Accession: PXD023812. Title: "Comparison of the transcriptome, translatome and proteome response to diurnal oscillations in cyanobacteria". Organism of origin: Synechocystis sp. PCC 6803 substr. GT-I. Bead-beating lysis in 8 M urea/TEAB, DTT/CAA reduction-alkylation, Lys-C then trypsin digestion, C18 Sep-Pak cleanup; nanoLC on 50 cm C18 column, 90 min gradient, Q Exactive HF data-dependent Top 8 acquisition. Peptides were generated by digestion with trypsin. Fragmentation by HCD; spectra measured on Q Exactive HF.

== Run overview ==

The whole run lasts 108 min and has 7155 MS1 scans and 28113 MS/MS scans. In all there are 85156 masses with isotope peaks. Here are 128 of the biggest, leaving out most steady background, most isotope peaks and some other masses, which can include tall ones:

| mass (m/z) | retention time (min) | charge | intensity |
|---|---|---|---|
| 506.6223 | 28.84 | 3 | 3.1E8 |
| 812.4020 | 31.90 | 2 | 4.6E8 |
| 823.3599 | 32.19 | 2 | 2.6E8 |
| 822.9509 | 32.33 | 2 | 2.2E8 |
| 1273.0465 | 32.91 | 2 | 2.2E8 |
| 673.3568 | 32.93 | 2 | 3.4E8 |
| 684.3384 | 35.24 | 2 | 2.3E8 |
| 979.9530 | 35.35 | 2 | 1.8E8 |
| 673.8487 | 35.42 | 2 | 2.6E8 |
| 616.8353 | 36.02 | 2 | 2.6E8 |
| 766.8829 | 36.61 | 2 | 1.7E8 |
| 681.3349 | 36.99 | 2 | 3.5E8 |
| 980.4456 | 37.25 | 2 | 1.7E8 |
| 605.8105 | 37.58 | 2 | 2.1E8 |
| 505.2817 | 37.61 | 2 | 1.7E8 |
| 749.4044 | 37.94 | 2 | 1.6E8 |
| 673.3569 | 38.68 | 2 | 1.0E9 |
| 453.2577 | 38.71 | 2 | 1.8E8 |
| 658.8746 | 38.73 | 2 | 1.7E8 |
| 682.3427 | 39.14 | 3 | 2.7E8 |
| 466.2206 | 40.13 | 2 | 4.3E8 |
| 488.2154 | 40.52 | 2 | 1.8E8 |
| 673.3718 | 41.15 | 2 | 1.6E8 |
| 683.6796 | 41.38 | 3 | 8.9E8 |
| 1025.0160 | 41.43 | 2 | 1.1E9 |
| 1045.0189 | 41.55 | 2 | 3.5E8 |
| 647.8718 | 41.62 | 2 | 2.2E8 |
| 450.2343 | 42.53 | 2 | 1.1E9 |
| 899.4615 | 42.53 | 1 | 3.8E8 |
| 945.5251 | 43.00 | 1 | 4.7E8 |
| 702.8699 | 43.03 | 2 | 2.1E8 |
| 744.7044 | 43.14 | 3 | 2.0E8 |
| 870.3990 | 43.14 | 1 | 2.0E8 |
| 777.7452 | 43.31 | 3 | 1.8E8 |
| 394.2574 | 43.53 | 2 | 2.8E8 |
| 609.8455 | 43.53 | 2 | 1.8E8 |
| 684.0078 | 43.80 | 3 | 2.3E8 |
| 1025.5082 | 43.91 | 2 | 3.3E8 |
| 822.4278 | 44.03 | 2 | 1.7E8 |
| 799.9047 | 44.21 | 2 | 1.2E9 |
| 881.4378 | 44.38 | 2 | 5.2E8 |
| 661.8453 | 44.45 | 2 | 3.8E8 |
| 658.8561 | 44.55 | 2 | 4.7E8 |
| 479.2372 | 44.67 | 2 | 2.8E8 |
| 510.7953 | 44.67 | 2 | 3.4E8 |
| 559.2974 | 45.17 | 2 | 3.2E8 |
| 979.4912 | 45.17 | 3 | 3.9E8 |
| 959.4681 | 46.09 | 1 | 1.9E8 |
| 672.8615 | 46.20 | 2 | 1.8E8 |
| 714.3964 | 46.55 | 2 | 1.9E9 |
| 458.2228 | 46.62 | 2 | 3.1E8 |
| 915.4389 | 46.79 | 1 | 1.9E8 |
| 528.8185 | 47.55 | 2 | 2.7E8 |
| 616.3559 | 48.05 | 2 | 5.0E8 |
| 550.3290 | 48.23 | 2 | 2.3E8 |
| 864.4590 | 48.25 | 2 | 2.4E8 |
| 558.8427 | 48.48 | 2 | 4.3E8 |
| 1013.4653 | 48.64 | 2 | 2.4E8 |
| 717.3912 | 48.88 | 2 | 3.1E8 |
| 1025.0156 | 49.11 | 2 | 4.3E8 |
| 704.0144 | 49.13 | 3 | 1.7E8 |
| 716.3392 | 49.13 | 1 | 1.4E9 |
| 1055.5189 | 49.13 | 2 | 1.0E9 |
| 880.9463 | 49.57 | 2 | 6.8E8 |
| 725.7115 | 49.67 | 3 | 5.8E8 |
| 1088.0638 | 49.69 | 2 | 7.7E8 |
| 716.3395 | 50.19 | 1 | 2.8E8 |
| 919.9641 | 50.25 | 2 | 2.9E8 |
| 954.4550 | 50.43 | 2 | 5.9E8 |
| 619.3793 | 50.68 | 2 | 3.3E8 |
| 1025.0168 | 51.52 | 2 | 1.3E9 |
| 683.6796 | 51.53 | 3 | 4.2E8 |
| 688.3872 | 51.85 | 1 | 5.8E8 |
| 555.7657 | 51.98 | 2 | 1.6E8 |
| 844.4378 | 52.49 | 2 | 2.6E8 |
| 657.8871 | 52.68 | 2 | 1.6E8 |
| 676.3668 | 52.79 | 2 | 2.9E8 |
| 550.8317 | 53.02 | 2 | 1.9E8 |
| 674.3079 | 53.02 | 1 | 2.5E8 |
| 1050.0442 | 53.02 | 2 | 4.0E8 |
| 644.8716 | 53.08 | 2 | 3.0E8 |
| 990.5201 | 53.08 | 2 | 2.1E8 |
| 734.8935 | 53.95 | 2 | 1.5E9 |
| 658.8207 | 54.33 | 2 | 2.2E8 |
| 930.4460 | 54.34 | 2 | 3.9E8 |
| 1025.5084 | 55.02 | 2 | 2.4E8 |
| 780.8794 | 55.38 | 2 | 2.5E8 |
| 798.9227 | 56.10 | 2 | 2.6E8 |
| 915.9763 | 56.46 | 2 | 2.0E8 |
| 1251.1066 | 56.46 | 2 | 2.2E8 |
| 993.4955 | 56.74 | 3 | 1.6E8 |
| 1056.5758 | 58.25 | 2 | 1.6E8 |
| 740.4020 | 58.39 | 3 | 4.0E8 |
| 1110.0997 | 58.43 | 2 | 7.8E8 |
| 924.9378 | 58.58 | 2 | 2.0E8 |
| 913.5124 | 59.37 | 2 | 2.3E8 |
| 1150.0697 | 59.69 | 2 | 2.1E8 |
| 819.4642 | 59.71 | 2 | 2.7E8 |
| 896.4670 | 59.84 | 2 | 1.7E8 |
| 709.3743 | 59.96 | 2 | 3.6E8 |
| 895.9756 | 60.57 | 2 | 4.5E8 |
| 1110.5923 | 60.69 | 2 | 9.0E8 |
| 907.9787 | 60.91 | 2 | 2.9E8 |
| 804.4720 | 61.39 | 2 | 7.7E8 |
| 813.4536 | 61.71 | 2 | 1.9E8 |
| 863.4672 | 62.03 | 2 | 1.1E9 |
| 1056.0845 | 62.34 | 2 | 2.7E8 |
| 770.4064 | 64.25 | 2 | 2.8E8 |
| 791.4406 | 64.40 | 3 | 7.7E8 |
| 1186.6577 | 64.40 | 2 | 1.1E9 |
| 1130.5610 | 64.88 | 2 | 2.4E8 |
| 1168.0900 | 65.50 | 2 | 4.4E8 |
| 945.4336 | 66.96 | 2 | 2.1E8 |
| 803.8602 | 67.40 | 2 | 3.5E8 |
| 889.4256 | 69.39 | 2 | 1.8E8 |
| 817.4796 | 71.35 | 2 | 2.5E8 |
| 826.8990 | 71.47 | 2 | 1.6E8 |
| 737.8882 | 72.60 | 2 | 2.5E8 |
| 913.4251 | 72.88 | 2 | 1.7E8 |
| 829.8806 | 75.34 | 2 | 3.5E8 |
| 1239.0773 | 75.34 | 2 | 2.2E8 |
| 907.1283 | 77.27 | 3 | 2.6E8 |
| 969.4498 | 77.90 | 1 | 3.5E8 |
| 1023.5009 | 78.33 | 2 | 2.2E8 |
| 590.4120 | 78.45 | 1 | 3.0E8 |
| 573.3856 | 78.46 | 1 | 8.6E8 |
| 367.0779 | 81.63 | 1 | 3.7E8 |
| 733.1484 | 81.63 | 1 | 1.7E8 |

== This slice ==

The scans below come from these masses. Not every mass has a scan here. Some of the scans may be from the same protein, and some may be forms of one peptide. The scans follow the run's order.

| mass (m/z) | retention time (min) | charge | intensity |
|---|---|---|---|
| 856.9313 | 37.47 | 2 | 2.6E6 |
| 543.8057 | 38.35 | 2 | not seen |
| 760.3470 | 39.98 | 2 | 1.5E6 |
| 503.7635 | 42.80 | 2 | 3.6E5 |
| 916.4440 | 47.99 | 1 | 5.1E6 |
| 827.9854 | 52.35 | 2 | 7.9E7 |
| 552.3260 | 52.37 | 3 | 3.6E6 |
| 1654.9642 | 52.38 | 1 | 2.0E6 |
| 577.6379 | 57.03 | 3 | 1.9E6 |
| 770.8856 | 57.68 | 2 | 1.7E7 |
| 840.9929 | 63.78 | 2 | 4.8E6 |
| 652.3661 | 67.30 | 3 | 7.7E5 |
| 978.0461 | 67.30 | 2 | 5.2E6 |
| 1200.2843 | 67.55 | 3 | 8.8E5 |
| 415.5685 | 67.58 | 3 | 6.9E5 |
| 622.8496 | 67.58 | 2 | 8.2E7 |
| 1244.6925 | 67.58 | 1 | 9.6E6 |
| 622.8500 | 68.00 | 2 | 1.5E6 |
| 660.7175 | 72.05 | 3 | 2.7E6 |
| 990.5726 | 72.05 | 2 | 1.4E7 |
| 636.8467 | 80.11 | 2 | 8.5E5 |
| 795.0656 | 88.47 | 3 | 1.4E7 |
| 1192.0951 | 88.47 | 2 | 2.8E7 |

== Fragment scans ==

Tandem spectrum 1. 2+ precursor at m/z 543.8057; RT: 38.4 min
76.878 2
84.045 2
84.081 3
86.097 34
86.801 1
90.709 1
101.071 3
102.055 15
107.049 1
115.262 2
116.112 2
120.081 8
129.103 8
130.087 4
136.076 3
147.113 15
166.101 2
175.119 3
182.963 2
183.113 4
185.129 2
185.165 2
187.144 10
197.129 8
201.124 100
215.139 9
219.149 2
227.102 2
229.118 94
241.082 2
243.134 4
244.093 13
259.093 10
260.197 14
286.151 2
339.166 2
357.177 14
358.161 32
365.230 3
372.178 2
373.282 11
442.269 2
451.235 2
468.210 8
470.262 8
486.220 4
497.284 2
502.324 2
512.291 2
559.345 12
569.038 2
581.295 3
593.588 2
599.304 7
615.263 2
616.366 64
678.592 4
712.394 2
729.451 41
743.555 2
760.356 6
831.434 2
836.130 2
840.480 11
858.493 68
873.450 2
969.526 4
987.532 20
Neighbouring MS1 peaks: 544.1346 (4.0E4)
Peak labels:
147.11	y1
260.20	y2
373.28	y3
502.32	y4
559.35	y5
616.37	y6
729.45	y7
365.23	y7^2+
858.49	y8
987.53	y9
229.12	b2
358.16	b3
129.10	y1-H2O
130.09	y1-NH3
840.48	y8-H2O
969.53	y9-H2O
201.12	a2
215.14	EL-CO internal
241.08	EE-H2O internal
243.13	EL internal
244.09	GGE internal
259.09	EE internal
357.18	ELGG internal
372.18	EEL internal
84.05	imm. E-H2O
84.08	imm. K-NH3
86.10	imm. L/I
102.06	imm. E
Sequence: VEELGGEILK - 99%
Protein: Glycolate oxidase subunit GlcD (glcD, Q55124)

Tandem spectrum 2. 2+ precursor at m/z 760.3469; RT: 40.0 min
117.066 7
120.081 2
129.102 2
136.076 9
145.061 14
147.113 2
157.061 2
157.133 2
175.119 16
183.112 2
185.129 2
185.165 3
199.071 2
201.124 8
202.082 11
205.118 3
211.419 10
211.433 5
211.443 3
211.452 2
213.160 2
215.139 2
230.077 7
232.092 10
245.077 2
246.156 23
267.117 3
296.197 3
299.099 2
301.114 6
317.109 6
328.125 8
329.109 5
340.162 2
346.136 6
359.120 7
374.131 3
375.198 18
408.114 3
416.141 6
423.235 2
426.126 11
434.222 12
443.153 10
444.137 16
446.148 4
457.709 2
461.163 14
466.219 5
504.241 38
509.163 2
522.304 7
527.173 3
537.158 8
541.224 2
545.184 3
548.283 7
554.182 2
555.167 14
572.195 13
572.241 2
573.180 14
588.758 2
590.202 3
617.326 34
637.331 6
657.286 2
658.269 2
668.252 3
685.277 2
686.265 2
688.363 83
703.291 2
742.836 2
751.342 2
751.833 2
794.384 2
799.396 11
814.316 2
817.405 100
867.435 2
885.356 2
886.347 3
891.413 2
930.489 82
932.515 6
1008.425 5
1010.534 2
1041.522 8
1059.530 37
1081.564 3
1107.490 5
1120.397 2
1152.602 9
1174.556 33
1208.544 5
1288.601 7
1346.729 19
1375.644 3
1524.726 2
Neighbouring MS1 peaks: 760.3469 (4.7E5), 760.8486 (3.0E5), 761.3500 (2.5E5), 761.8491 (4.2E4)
Peak labels:
175.12	y1
246.16	y2
375.20	y3
504.24	y4
617.33	y5
688.36	y6
817.41	y7
930.49	y8
1059.53	y9
1174.56	y10
1288.60	y11
1375.64	y12
145.06	b2
232.09	b3
346.14	b4
461.16	b5
590.20	b6
703.29	b7
799.40	y7-H2O
1041.52	y9-H2O
328.13	b4-H2O
329.11	b4-NH3
443.15	b5-H2O
444.14	b5-NH3
572.20	b6-H2O
573.18	b6-NH3
685.28	b7-H2O
686.27	b7-NH3
814.32	b8-H2O
885.36	b9-H2O
886.35	b9-NH3
117.07	a2
751.34	prec-H2O^2+
751.83	prec-NH3^2+
157.13	AL-CO internal
185.13	AL internal
202.08	SN internal
230.08	ND internal
245.08	DE internal
299.10	SND-H2O internal
317.11	SND internal
359.12	NDE internal
374.13	GSND internal
446.15	SNDE internal
Sequence: SGSNDELEALEEAR - 99%
Protein: Ycf45 protein (ycf45, P72964)

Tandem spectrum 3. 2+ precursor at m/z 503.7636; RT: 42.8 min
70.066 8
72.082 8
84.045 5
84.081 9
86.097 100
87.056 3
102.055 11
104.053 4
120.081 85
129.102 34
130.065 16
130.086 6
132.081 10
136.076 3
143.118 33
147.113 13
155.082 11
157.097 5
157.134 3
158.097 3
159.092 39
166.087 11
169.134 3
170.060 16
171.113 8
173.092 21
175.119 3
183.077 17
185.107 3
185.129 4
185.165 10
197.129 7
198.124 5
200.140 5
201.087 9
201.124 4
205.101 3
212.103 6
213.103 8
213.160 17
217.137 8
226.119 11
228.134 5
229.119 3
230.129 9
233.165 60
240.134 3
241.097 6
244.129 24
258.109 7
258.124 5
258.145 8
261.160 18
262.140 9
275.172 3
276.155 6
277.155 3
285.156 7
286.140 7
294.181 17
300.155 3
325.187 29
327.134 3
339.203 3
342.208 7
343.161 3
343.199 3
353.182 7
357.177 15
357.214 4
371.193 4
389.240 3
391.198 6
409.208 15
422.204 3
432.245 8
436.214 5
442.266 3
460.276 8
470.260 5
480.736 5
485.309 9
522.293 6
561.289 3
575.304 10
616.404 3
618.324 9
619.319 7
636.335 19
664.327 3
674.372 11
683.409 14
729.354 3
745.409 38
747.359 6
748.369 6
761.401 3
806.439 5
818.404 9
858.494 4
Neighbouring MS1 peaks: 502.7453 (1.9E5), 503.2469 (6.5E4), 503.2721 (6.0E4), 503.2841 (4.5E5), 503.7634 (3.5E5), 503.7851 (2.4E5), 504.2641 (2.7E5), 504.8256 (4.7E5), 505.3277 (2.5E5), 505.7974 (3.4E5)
Peak labels:
166.09	y1
294.18	y2
409.21	y3
522.29	y4
636.34	y5
806.44	y7
201.09	b2
258.11	b3
371.19	b4
277.16	y2-NH3
391.20	y3-H2O
183.08	b2-H2O
353.18	b4-H2O
102.06	a1
173.09	a2
343.20	a4
285.16	GIN internal
343.16	NLN(deam) internal
357.21	LN(deam)K internal
84.05	imm. E-H2O
84.08	imm. K-NH3
86.10	imm. L/I
87.06	imm. N
120.08	imm. F
Sequence: EAGINLN(deam)KF - 75%
Protein: Large ribosomal subunit protein bL28 (rpmB, P72851), if the peptide is right

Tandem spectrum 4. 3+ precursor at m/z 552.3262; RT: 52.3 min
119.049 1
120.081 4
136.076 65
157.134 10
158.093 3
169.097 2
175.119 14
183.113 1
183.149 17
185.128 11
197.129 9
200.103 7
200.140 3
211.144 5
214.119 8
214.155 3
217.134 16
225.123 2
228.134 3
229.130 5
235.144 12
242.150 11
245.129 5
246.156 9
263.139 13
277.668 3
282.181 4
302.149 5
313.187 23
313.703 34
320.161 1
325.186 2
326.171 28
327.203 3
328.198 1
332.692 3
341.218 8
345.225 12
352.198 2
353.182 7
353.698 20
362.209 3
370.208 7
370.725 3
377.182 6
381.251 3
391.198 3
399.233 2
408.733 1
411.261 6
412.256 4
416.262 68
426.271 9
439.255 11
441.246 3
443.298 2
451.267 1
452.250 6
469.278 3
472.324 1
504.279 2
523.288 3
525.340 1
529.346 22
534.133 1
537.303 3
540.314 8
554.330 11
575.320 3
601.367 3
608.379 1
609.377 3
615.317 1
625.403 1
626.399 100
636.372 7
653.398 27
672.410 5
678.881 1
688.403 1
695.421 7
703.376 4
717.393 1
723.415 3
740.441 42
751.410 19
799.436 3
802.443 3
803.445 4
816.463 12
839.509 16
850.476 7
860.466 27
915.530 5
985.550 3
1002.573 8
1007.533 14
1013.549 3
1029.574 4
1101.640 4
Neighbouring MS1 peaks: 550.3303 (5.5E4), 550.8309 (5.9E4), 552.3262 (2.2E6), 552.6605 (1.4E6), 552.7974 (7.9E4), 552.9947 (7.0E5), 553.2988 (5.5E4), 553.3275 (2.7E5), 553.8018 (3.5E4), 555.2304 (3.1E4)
Peak labels:
175.12	y1
246.16	y2
345.23	y3
416.26	y4
529.35	y5
626.40	y6
313.70	y6^2+
740.44	y7
370.73	y7^2+
839.51	y8
1002.57	y9
1101.64	y10
185.13	b2
313.19	b3
426.27	b4
554.33	b5
653.40	b6
816.46	b7
915.53	b8
1029.57	b9
158.09	y1-NH3
229.13	y2-NH3
328.20	y3-NH3
399.23	y4-NH3
609.38	y6-NH3
723.42	y7-NH3
362.21	y7-NH3^2+
985.55	y9-NH3
537.30	b5-NH3
636.37	b6-NH3
799.44	b7-NH3
157.13	a2
625.40	a6
183.15	PI-CO internal
200.10	AQ internal
200.14	QV-CO internal
211.14	PI internal
214.12	VN internal
214.16	QL-CO internal
228.13	QV internal
235.14	VY-CO internal
242.15	QL internal
263.14	VY internal
282.18	PIA internal
325.19	NPI internal
341.22	LQV internal
370.21	QLQ internal
377.18	YVN internal
381.25	PIAV internal
391.20	QVY internal
441.25	AQLQ internal
469.28	QLQV internal
504.28	LQVY internal
136.08	imm. Y
Sequence: IAQLQVYVNPIAVAR - 99%
Protein: CyanoQ (psbQ, P73048)

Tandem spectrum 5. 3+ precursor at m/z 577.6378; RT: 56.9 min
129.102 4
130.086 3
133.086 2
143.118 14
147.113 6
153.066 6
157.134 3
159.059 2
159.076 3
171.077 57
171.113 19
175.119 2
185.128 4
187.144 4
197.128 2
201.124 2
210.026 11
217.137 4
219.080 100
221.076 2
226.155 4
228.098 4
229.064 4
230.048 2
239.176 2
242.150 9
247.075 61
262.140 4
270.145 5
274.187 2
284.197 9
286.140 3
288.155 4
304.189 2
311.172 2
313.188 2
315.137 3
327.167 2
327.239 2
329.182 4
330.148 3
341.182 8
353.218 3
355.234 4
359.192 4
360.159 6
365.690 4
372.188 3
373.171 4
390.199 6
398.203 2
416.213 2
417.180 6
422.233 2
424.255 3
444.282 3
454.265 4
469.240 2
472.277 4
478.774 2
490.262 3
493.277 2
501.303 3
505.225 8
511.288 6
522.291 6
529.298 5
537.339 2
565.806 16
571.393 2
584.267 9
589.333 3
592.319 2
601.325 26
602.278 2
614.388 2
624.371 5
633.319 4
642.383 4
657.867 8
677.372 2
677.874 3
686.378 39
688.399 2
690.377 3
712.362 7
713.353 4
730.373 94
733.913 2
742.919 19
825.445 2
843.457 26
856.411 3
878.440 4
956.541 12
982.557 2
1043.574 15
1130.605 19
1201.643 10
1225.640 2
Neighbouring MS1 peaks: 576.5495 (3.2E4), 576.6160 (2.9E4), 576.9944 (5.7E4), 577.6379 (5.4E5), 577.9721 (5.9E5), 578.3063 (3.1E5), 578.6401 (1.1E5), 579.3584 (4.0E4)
Peak labels:
147.11	y1
262.14	y2
390.20	y3
505.23	y4
633.32	y5
730.37	y6
365.69	y6^2+
843.46	y7
422.23	y7^2+
956.54	y8
478.77	y8^2+
1043.57	y9
522.29	y9^2+
1130.61	y10
565.81	y10^2+
1201.64	y11
601.33	y11^2+
657.87	y12^2+
686.38	y13^2+
742.92	y14^2+
247.08	b2
360.16	b3
417.18	b4
129.10	y1-H2O
130.09	y1-NH3
372.19	y3-H2O
373.17	y3-NH3
712.36	y6-H2O
713.35	y6-NH3
825.45	y7-H2O
592.32	y11-H2O^2+
677.37	y13-H2O^2+
733.91	y14-H2O^2+
229.06	b2-H2O
219.08	a2
143.12	LG-CO internal
159.08	AS internal
171.11	LG internal
201.12	SL internal
226.16	PK internal
242.15	GLA internal
270.15	SSL-H2O internal
284.20	LGL internal
288.16	SSL internal
329.18	GLAS internal
341.18	PKD internal
355.23	LGLA internal
359.19	LASS internal
454.27	LPKD internal
469.24	PKDQ internal
584.27	PKDQD internal
677.87	y13-H2O^2+ isotope
Sequence: DMLGLASSLLPKDQDK - 99%
Protein: CyanoQ (psbQ, P73048)
Further peaks fit a co-eluting peptide: IALVNAGIVGMTVSEVR (3+), giving y1 175.12, b2 185.13, y2 274.19, y4 490.26, y5 589.33, y6 690.38, y8 878.44

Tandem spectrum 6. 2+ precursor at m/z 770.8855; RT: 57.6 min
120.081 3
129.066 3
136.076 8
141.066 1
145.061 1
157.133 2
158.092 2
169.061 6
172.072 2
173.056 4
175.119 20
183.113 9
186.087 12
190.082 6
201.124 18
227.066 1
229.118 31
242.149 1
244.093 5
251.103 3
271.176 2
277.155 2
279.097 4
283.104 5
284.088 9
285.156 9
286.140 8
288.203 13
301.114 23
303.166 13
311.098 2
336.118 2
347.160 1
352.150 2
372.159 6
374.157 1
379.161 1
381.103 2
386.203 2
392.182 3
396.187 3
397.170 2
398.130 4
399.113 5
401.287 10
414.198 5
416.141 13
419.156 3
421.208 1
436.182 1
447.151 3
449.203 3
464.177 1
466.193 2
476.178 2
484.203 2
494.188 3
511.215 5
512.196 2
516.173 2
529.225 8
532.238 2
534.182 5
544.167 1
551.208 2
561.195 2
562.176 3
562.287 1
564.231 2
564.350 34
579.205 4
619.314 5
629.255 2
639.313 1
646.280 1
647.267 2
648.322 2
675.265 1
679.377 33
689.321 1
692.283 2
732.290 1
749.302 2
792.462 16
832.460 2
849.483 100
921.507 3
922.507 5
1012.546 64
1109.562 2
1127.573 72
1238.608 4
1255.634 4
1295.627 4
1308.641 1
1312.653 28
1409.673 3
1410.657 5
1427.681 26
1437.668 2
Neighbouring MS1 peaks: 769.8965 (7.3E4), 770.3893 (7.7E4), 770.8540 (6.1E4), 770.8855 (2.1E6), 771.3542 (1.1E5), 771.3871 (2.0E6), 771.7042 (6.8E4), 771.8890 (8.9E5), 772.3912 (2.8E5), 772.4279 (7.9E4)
Peak labels:
175.12	y1
288.20	y2
401.29	y3
564.35	y4
679.38	y5
792.46	y6
849.48	y7
1012.55	y8
1127.57	y9
1255.63	y10
1312.65	y11
1427.68	y12
229.12	b2
286.14	b3
414.20	b4
529.23	b5
692.28	b6
158.09	y1-NH3
271.18	y2-NH3
832.46	y7-NH3
1109.56	y9-H2O
1238.61	y10-NH3
619.31	y10-H2O^2+
1295.63	y11-NH3
648.32	y11-NH3^2+
1409.67	y12-H2O
1410.66	y12-NH3
396.19	b4-H2O
397.17	b4-NH3
511.22	b5-H2O
512.20	b5-NH3
675.27	b6-NH3
732.29	b7-NH3
201.12	a2
386.20	a4
145.06	DG-CO internal
173.06	DG internal
186.09	GQ internal
244.09	QD internal
251.10	DY-CO internal
277.16	YL internal
279.10	DY internal
301.11	DGQ internal
336.12	DYG internal
392.18	LDY internal
416.14	DGQD internal
449.20	DYGL internal
464.18	GQDY internal
136.08	imm. Y
Sequence: IDGQDYGLDYLLR - 99%
Protein: Sll0319 protein (sll0319, P74789)

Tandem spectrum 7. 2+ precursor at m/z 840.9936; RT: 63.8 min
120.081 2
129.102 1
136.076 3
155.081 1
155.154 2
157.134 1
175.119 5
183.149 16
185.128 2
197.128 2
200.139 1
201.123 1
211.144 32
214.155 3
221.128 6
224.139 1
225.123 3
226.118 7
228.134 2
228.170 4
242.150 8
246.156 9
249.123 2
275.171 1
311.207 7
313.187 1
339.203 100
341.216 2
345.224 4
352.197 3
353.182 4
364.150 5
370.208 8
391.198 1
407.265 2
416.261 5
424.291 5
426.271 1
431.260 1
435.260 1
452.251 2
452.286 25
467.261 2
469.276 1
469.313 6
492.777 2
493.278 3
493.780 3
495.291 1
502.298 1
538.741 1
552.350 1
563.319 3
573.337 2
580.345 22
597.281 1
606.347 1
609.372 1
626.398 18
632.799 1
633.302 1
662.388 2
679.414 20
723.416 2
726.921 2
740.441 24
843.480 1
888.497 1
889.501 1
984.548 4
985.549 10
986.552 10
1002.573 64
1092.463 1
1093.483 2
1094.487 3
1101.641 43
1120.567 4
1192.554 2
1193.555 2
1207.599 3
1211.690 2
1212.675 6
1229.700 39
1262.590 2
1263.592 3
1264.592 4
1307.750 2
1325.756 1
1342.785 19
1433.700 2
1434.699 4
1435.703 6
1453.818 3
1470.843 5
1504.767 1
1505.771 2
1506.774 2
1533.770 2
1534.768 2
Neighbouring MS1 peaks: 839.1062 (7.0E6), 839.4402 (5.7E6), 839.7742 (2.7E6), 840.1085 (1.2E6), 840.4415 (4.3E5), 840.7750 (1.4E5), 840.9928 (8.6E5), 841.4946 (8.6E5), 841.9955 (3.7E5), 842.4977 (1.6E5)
Against scan 4, this peptide measures about 26.02 Da heavier. Recurring here: that scan's y1, y2, y3, y4, y6, y7, y9 and y10. Moved by the same mass: that scan's b2 to 211.14, b3 to 339.20, b4 to 452.29, b5 to 580.35, b6 to 679.41.
Peak labels:
175.12	y1
246.16	y2
345.22	y3
416.26	y4
626.40	y6
740.44	y7
1002.57	y9
1101.64	y10
1229.70	y11
1342.79	y12
1470.84	y13
211.14	b2
339.20	b3
452.29	b4
580.35	b5
679.41	b6
609.37	y6-NH3
723.42	y7-NH3
985.55	y9-NH3
493.28	y9-NH3^2+
1212.68	y11-NH3
1325.76	y12-NH3
1453.82	y13-NH3
435.26	b4-NH3
563.32	b5-NH3
662.39	b6-NH3
183.15	a2
311.21	a3
424.29	a4
552.35	a5
157.13	IA-CO internal
185.13	IA internal
200.14	QV-CO internal
214.16	QL-CO internal
228.13	QV internal
242.15	QL internal
313.19	AQL internal
341.22	LQV internal
370.21	QLQ internal
391.20	QVY internal
469.28	QLQV internal
136.08	imm. Y
493.78	y9-NH3^2+ isotope
986.55	y9-NH3 isotope
Sequence: (+26)-IAQLQVYVNPIAVAR - 85%
Protein: CyanoQ (psbQ, P73048)

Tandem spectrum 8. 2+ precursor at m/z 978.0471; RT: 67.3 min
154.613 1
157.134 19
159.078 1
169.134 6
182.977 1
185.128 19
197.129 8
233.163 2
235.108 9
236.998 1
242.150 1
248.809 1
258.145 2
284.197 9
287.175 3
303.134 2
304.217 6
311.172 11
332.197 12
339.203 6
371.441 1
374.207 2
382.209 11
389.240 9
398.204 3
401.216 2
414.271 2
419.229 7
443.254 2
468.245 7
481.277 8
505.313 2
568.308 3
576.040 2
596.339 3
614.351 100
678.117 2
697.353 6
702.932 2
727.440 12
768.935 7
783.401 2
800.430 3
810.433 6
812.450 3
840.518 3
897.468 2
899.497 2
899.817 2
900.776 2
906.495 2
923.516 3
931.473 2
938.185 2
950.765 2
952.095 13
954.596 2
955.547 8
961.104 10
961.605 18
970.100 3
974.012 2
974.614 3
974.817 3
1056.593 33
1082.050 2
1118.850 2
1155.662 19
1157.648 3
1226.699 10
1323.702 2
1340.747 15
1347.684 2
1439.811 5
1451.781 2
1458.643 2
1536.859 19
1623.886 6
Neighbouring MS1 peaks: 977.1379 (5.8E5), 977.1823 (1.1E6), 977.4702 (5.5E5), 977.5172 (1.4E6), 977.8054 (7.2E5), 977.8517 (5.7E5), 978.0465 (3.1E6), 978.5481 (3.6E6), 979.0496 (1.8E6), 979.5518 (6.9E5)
Peak labels:
389.24	y3
614.35	y5
727.44	y6
840.52	y7
955.55	y8
1056.59	y9
1155.66	y10
1226.70	y11
1340.75	y12
1439.81	y13
1536.86	y14
768.94	y14^2+
1623.89	y15
812.45	y15^2+
185.13	b2
332.20	b3
419.23	b4
800.43	b8
899.50	b9
258.15	y2-H2O
596.34	y5-H2O
401.22	b4-H2O
783.40	b8-NH3
157.13	a2
169.13	PV-CO internal
197.13	PV internal
235.11	FS internal
242.15	QL internal
311.17	PVN internal
339.20	IPQ internal
382.21	PVNA internal
398.20	SPVN internal
468.25	PQLE internal
481.28	PVNAV internal
Sequence: AIFSPVNAVTDIIPQLEK - 99%
Protein: Glycolate oxidase subunit GlcD (glcD, Q55124)

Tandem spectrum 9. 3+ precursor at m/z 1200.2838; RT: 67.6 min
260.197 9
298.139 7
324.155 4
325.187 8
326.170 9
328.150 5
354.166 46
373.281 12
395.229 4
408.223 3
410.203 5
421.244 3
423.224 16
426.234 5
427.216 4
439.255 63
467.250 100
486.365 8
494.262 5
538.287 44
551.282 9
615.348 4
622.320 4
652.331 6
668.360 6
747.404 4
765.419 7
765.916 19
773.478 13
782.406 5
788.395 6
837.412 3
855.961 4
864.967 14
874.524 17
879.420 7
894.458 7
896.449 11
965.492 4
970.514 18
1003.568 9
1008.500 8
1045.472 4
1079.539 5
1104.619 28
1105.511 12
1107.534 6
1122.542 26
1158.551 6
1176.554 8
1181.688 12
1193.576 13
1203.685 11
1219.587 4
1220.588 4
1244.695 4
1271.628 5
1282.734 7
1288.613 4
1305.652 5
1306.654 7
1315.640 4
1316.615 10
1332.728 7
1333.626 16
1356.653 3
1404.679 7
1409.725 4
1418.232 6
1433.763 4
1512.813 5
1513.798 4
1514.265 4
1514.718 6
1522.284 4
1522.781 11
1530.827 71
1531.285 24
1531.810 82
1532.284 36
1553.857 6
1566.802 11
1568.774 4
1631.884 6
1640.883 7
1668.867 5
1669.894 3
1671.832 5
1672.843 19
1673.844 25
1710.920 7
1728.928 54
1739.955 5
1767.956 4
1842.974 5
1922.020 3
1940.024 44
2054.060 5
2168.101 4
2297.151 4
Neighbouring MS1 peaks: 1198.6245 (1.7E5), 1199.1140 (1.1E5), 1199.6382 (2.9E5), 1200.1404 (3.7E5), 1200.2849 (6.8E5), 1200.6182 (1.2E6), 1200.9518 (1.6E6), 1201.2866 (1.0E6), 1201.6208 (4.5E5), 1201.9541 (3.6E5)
Peak labels:
260.20	y2
373.28	y3
486.37	y4
773.48	y7
874.52	y8
1003.57	y9
1104.62	y10
1203.69	y11
1332.73	y12
1433.76	y13
1530.83	y14
765.92	y14^2+
1631.88	y15
1728.93	y16
864.97	y16^2+
1842.97	y17
1940.02	y18
970.51	y18^2+
2054.06	y19
2168.10	y20
2297.15	y21
1418.23	y26^2+
1531.29	y28^2+
1566.80	y29^2+
354.17	b3
467.25	b4
538.29	b5
1512.81	y14-H2O
1513.80	y14-NH3
1710.92	y16-H2O
855.96	y16-H2O^2+
1922.02	y18-H2O
1409.73	y26-NH3^2+
1522.28	y28-H2O^2+
1522.78	y28-NH3^2+
326.17	a3
439.26	a4
298.14	APE internal
324.16	PEP internal
325.19	PVQ internal
328.15	PTE internal
410.20	PNPT internal
423.22	PEPV internal
426.23	PVQT internal
427.22	PTEV internal
551.28	PEPVQ internal
652.33	PEPVQT internal
668.36	PVQTLE internal
Sequence: (pyro)-QELIAPEPVQTLENNPNPTPTEVTETGTEIIIK - 99%
Protein: Sll0319 protein (sll0319, P74789)

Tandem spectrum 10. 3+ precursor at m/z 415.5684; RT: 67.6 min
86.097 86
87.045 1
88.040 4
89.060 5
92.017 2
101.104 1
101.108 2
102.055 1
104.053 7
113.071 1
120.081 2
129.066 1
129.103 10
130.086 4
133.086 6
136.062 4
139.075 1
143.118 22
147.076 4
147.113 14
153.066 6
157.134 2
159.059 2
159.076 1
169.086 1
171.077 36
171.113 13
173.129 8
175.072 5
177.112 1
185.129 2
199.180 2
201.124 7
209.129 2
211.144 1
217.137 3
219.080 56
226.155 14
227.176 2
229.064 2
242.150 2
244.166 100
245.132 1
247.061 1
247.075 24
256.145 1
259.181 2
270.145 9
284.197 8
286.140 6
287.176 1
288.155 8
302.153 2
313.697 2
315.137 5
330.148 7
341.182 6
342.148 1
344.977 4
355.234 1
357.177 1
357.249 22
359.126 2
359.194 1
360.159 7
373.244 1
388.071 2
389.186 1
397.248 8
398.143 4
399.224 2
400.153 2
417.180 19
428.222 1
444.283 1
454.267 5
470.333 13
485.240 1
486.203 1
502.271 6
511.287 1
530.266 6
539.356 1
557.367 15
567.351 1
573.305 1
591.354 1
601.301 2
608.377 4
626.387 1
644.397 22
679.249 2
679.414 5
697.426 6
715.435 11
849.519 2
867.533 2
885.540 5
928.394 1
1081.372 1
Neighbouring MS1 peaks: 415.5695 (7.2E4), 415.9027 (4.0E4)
Relative to scan 5, this peptide measures about 486.21 Da lighter. Shared peaks include that scan's b2, b3, b4 and y1. Moved by the same mass: scan 5's y6 to 244.17 (y2 here), y7 to 357.25 (y3 here), y8 to 470.33 (y4 here), y9 to 557.37 (y5 here), y10 to 644.40 (y6 here).
Peak labels:
147.11	y1
244.17	y2
357.25	y3
470.33	y4
557.37	y5
644.40	y6
715.44	y7
885.54	y9
247.08	b2
360.16	b3
417.18	b4
530.27	b5
601.30	b6
129.10	y1-H2O
130.09	y1-NH3
226.16	y2-H2O
539.36	y5-H2O
626.39	y6-H2O
313.70	y6-H2O^2+
697.43	y7-H2O
867.53	y9-H2O
229.06	b2-H2O
342.15	b3-H2O
88.04	a1
219.08	a2
389.19	a4
502.27	a5
573.31	a6
143.12	LG-CO internal
147.08	SS-CO internal
157.13	LA-CO internal
159.08	AS internal
171.11	LG internal
173.13	SL-CO internal
175.07	SS internal
185.13	LA internal
199.18	LL-CO internal
201.12	SL internal
211.14	LP internal
217.14	ML-CO internal
227.18	LL internal
242.15	GLA internal
245.13	ML internal
270.15	SSL-H2O internal
284.20	LGL internal
288.16	SSL internal
302.15	MLG internal
355.23	LGLA internal
359.19	LASS internal
86.10	imm. L/I
101.11	imm. K
104.05	imm. M
Sequence: DMLGLASSLLPK - 99%
Protein: CyanoQ (psbQ, P73048)

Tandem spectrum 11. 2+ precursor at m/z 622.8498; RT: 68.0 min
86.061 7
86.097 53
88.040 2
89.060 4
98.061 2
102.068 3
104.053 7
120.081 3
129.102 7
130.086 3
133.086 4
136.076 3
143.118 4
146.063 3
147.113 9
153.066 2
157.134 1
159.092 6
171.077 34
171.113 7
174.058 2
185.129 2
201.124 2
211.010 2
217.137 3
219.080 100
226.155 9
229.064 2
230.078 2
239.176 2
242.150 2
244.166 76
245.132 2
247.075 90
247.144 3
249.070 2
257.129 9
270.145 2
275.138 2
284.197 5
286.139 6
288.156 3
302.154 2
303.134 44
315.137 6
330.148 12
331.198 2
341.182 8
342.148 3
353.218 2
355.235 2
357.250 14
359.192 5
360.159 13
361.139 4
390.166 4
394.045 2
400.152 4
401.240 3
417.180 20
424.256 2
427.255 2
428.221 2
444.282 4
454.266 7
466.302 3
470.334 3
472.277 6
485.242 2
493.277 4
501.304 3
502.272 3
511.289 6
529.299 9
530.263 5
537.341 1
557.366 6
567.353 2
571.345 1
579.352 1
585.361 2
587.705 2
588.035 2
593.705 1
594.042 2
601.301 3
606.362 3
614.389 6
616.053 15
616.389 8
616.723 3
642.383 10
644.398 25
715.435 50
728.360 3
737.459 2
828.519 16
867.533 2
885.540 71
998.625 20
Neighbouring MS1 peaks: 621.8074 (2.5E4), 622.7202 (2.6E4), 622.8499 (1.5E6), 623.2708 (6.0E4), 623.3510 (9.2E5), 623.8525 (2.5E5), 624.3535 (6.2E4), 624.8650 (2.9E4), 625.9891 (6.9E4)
The same neutral mass as scan 10, in a different charge state and at about the same time. The peaks in common include scan 10's y1, y2, y3, y4, y5, y6, y7 and y9.
Peak labels:
147.11	y1
244.17	y2
357.25	y3
470.33	y4
557.37	y5
644.40	y6
715.44	y7
828.52	y8
885.54	y9
998.63	y10
247.08	b2
360.16	b3
417.18	b4
530.26	b5
601.30	b6
129.10	y1-H2O
130.09	y1-NH3
226.16	y2-H2O
867.53	y9-H2O
229.06	b2-H2O
342.15	b3-H2O
88.04	a1
219.08	a2
502.27	a5
143.12	LG-CO internal
157.13	LA-CO internal
171.11	LG internal
185.13	LA internal
201.12	SL internal
217.14	ML-CO internal
242.15	GLA internal
245.13	ML internal
270.15	SSL-H2O internal
284.20	LGL internal
288.16	SSL internal
302.15	MLG internal
355.24	LGLA internal
359.19	LASS internal
401.24	SSLL internal
86.10	imm. L/I
104.05	imm. M
Sequence: DMLGLASSLLPK - 99%
Protein: CyanoQ (psbQ, P73048)

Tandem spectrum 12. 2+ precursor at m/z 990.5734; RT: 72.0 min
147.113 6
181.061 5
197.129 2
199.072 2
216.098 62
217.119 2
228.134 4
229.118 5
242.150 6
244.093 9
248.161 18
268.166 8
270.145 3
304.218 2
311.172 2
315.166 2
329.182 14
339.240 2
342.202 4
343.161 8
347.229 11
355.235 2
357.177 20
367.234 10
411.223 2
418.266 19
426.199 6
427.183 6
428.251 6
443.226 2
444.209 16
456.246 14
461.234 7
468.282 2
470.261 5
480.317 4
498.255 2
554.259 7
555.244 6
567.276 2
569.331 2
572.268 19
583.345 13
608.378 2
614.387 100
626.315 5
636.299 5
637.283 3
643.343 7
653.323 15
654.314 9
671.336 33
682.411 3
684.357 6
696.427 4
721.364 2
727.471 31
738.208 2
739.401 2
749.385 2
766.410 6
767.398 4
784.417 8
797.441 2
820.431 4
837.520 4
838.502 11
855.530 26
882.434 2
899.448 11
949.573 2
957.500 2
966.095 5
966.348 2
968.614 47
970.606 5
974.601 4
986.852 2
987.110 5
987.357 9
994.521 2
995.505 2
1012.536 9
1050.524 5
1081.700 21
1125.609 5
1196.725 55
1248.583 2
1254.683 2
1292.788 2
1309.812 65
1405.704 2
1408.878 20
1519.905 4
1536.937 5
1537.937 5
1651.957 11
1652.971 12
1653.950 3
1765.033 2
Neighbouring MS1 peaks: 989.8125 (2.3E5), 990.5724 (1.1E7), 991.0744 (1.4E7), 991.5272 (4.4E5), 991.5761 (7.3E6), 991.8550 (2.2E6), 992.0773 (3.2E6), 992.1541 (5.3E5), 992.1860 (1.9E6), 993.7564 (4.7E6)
Peak labels:
147.11	y1
248.16	y2
347.23	y3
418.27	y4
614.39	y6
727.47	y7
855.53	y8
968.61	y9
1081.70	y10
1196.73	y11
1309.81	y12
1408.88	y13
1536.94	y14
1651.96	y15
1765.03	y16
216.10	b2
329.18	b3
444.21	b4
572.27	b5
671.34	b6
784.42	b7
899.45	b8
1012.54	b9
1125.61	b10
837.52	y8-H2O
838.50	y8-NH3
1292.79	y12-NH3
696.43	y13-NH3^2+
1519.91	y14-NH3
199.07	b2-NH3
311.17	b3-H2O
426.20	b4-H2O
427.18	b4-NH3
554.26	b5-H2O
555.24	b5-NH3
653.32	b6-H2O
654.31	b6-NH3
766.41	b7-H2O
767.40	b7-NH3
994.52	b9-H2O
995.51	b9-NH3
643.34	a6
197.13	PV internal
228.13	QV internal
229.12	LD internal
242.15	QL internal
244.09	DQ internal
268.17	PVA internal
342.20	IDI internal
343.16	DQV internal
355.24	ILQ internal
357.18	QLD internal
367.23	PVAV internal
456.25	LDQV internal
468.28	PVAVT internal
470.26	DILQ internal
1537.94	y14 isotope
1652.97	y15 isotope
Sequence: SQLDQVIDILQLPVAVTK - 99%
Protein: Ycf45 protein (ycf45, P72964)

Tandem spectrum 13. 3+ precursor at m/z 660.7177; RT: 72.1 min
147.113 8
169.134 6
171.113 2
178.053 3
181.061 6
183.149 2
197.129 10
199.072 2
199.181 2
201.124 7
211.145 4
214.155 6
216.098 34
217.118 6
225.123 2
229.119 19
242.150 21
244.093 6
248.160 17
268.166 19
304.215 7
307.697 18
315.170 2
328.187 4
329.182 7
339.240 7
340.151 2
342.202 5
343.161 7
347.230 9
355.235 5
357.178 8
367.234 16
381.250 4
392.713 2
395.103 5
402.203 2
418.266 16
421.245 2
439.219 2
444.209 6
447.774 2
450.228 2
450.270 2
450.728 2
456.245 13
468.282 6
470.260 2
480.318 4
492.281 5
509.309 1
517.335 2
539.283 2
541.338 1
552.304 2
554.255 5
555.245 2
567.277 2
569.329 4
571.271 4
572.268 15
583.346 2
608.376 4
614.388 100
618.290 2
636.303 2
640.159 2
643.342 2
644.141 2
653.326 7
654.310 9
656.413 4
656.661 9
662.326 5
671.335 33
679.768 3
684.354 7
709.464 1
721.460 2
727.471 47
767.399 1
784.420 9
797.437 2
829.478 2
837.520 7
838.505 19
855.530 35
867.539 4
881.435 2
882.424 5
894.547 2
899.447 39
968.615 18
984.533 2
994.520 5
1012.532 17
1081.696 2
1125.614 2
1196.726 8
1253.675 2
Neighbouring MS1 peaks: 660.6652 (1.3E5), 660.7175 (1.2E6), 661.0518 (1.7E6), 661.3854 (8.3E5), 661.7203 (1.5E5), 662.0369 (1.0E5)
Same neutral mass as scan 12, at another charge and at about the same time. Recurring here: scan 12's y3, y4, y6, y7, y8, y9, y10 and y11.
Peak labels:
147.11	y1
248.16	y2
347.23	y3
418.27	y4
517.34	y5
614.39	y6
307.70	y6^2+
727.47	y7
855.53	y8
968.62	y9
1081.70	y10
1196.73	y11
216.10	b2
329.18	b3
444.21	b4
572.27	b5
671.34	b6
784.42	b7
899.45	b8
1012.53	b9
1125.61	b10
1253.68	b11
201.12	y4-NH3^2+
709.46	y7-H2O
355.24	y7-H2O^2+
837.52	y8-H2O
838.51	y8-NH3
199.07	b2-NH3
554.26	b5-H2O
555.25	b5-NH3
653.33	b6-H2O
654.31	b6-NH3
767.40	b7-NH3
881.44	b8-H2O
882.42	b8-NH3
994.52	b9-H2O
643.34	a6
984.53	a9
169.13	PV-CO internal
171.11	VA internal
183.15	LP-CO internal
197.13	PV internal
211.15	LP internal
214.16	QL-CO internal
229.12	LD internal
242.15	QL internal
244.09	DQ internal
268.17	PVA internal
328.19	VID internal
342.20	IDI internal
343.16	DQV internal
357.18	QLD internal
367.23	PVAV internal
381.25	LPVA internal
456.25	LDQV internal
468.28	PVAVT internal
470.26	DILQ internal
Sequence: SQLDQVIDILQLPVAVTK - 99%
Protein: Ycf45 protein (ycf45, P72964)

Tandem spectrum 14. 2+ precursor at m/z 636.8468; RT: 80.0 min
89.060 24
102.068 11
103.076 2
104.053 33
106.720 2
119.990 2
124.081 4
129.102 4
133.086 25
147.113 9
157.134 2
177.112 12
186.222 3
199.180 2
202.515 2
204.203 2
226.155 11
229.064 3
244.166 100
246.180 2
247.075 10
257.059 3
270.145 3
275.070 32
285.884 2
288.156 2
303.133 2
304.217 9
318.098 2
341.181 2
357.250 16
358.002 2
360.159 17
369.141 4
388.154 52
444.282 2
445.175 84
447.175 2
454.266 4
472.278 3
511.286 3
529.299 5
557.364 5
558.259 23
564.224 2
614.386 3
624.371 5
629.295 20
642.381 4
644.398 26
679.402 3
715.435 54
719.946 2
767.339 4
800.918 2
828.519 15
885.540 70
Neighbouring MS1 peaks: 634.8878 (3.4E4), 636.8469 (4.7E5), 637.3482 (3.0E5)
Compared with scan 11, this peptide measures about 27.99 Da heavier. The peaks in common include that scan's y1, y2, y3, y5, y6, y7, y8 and y9. Moved by the same mass: scan 11's b2 to 275.07, b3 to 388.15, b4 to 445.18, b5 to 558.26, b6 to 629.30.
Peak labels:
147.11	y1
244.17	y2
357.25	y3
557.36	y5
644.40	y6
715.44	y7
828.52	y8
885.54	y9
275.07	b2
388.15	b3
445.18	b4
558.26	b5
629.30	b6
129.10	y1-H2O
226.16	y2-H2O
257.06	b2-H2O
247.08	a2
360.16	a3
270.15	SSL-H2O internal
288.16	SSL internal
104.05	imm. M
Sequence: (fo)-DMLGLASSLLPK - 90%
Protein: CyanoQ (psbQ, P73048)

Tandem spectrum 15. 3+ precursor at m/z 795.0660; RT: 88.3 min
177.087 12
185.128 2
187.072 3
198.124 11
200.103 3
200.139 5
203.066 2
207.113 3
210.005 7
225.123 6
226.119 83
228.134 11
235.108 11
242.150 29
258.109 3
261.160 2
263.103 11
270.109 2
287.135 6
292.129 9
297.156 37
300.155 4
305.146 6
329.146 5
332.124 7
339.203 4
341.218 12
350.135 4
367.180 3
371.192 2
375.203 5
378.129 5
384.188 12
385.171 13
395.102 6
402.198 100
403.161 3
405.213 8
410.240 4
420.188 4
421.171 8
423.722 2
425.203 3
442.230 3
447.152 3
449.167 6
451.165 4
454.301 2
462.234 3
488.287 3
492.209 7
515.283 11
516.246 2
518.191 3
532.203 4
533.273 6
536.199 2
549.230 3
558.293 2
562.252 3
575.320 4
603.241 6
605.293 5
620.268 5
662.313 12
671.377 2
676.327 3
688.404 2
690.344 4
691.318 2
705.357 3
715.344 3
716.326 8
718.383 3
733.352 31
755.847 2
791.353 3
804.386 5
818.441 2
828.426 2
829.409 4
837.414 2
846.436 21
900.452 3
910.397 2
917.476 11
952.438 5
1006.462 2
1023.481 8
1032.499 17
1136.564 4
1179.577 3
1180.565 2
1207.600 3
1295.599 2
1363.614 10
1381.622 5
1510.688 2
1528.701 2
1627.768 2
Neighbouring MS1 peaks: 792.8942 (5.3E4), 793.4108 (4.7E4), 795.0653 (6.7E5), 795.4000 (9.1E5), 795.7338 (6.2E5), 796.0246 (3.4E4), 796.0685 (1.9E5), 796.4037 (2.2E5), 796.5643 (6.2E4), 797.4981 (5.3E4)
Peak labels:
177.09	y2
305.15	y3
402.20	y4
515.28	y5
242.15	b2
405.21	b3
533.27	b4
662.31	b5
733.35	b6
846.44	b7
917.48	b8
1032.50	b9
1179.58	b10
1381.62	b12
1528.70	b13
287.14	y3-H2O
384.19	y4-H2O
385.17	y4-NH3
225.12	b2-NH3
516.25	b4-NH3
715.34	b6-H2O
716.33	b6-NH3
828.43	b7-H2O
829.41	b7-NH3
900.45	b8-NH3
1363.61	b12-H2O
1510.69	b13-H2O
705.36	a6
818.44	a7
185.13	AL internal
187.07	AD internal
198.12	PQ-CO internal
200.10	QA internal
200.14	LN-CO internal
203.07	DS internal
207.11	SF-CO internal
226.12	PQ internal
228.13	LN internal
235.11	SF internal
258.11	QE internal
261.16	FL internal
263.10	DF internal
292.13	QY internal
297.16	PQA internal
300.16	LAD internal
329.15	QEA internal
332.12	FDS-H2O internal
339.20	LPQ internal
341.22	LNL internal
350.14	FDS internal
371.19	ALAD internal
375.20	FLN internal
378.13	DFD internal
403.16	YQE-H2O internal
410.24	LPQA internal
420.19	QYQ internal
421.17	YQE internal
442.23	QEAL internal
449.17	ADFD internal
454.30	LNLL internal
462.23	SFLN internal
488.29	FLNL internal
492.21	YQEA internal
549.23	QYQE internal
Sequence: IQYQEALADFDSFLNLLPQAS - 99%
Protein: CyanoQ (psbQ, P73048)

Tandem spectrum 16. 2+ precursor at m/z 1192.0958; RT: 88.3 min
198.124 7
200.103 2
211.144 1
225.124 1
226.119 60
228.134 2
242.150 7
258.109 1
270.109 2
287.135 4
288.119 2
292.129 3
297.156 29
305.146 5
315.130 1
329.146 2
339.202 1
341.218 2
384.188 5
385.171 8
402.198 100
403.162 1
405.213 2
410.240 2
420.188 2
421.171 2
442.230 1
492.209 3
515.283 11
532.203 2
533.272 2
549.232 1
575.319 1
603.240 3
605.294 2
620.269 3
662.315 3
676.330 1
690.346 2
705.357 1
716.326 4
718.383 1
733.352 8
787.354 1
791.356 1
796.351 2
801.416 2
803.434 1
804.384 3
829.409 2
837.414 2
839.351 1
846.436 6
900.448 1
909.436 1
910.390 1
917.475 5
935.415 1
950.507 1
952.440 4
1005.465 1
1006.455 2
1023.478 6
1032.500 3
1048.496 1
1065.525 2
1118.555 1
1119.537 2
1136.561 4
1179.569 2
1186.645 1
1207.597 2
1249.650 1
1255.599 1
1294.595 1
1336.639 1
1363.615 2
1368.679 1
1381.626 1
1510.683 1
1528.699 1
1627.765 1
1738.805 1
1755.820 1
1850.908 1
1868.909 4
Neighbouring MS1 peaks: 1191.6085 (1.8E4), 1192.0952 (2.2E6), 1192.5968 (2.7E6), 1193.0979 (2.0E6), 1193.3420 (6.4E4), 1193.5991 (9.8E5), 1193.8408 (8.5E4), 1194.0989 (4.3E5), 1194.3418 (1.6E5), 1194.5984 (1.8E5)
The same neutral mass as scan 15, in a different charge state and at about the same time. Recurring here: that scan's b8, b9, b10, b12, b13, y3, y4 and y5.
Peak labels:
305.15	y3
402.20	y4
515.28	y5
1850.91	y17
242.15	b2
405.21	b3
533.27	b4
662.32	b5
733.35	b6
846.44	b7
917.48	b8
1032.50	b9
1179.57	b10
1294.60	b11
1381.63	b12
1528.70	b13
1755.82	b15
1868.91	b16
287.14	y3-H2O
288.12	y3-NH3
384.19	y4-H2O
385.17	y4-NH3
225.12	b2-NH3
716.33	b6-NH3
829.41	b7-NH3
900.45	b8-NH3
1363.62	b12-H2O
1510.68	b13-H2O
1738.81	b15-NH3
705.36	a6
198.12	PQ-CO internal
200.10	QA internal
211.14	LP internal
226.12	PQ internal
228.13	LN internal
258.11	QE internal
292.13	QY internal
297.16	PQA internal
329.15	QEA internal
339.20	LPQ internal
341.22	LNL internal
403.16	YQE-H2O internal
410.24	LPQA internal
420.19	QYQ internal
421.17	YQE internal
442.23	QEAL internal
492.21	YQEA internal
549.23	QYQE internal
Sequence: IQYQEALADFDSFLNLLPQAS - 99%
Protein: CyanoQ (psbQ, P73048)

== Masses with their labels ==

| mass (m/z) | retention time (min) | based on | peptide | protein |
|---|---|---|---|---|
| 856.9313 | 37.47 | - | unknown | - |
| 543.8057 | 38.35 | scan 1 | VEELGGEILK | glcD |
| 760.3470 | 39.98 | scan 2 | SGSNDELEALEEAR | ycf45 |
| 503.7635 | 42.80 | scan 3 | EAGINLN(deam)KF (uncertain) | rpmB, if the peptide is right |
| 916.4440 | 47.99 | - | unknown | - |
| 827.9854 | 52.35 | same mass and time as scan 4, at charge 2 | IAQLQVYVNPIAVAR | psbQ |
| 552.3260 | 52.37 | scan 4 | IAQLQVYVNPIAVAR | psbQ |
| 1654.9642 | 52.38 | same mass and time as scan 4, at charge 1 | IAQLQVYVNPIAVAR | psbQ |
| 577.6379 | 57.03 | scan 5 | DMLGLASSLLPKDQDK | psbQ |
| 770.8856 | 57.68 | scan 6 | IDGQDYGLDYLLR | Sll0319 protein (P74789) |
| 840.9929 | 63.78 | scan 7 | (+26)-IAQLQVYVNPIAVAR | psbQ |
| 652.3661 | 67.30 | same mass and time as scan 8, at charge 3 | AIFSPVNAVTDIIPQLEK | glcD |
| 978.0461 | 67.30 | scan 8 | AIFSPVNAVTDIIPQLEK | glcD |
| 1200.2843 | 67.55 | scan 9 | (pyro)-QELIAPEPVQTLENNPNPTPTEVTETGTEIIIK | Sll0319 protein (P74789) |
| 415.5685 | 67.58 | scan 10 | DMLGLASSLLPK | psbQ |
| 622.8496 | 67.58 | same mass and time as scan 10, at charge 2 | DMLGLASSLLPK | psbQ |
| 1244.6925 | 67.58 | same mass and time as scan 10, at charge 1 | DMLGLASSLLPK | psbQ |
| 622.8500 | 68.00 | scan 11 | DMLGLASSLLPK | psbQ |
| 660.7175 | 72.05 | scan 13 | SQLDQVIDILQLPVAVTK | ycf45 |
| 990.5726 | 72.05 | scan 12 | SQLDQVIDILQLPVAVTK | ycf45 |
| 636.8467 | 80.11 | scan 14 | (fo)-DMLGLASSLLPK | psbQ |
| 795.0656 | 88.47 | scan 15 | IQYQEALADFDSFLNLLPQAS | psbQ |
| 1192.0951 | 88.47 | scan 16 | IQYQEALADFDSFLNLLPQAS | psbQ |

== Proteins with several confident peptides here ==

- Scans 1 and 8: 2 peptides of Glycolate oxidase subunit GlcD (glcD, Q55124). These scans cover residues 2-19 and 402-411 of its 492 residues.
- Scans 2, 12 and 13: 2 peptides of Ycf45 protein (ycf45, P72964). These scans cover residues 435-452 and 522-535 of its 589 residues.
- Scans 4, 5, 7, 10, 11, 14, 15 and 16: 4 peptides of CyanoQ (psbQ, P73048). These scans cover residues 38-52, 85-100 and 129-149 of its 149 residues.
- Scans 6 and 9: 2 peptides of Sll0319 protein (sll0319, P74789). These scans cover residues 105-117 and 203-235 of its 297 residues.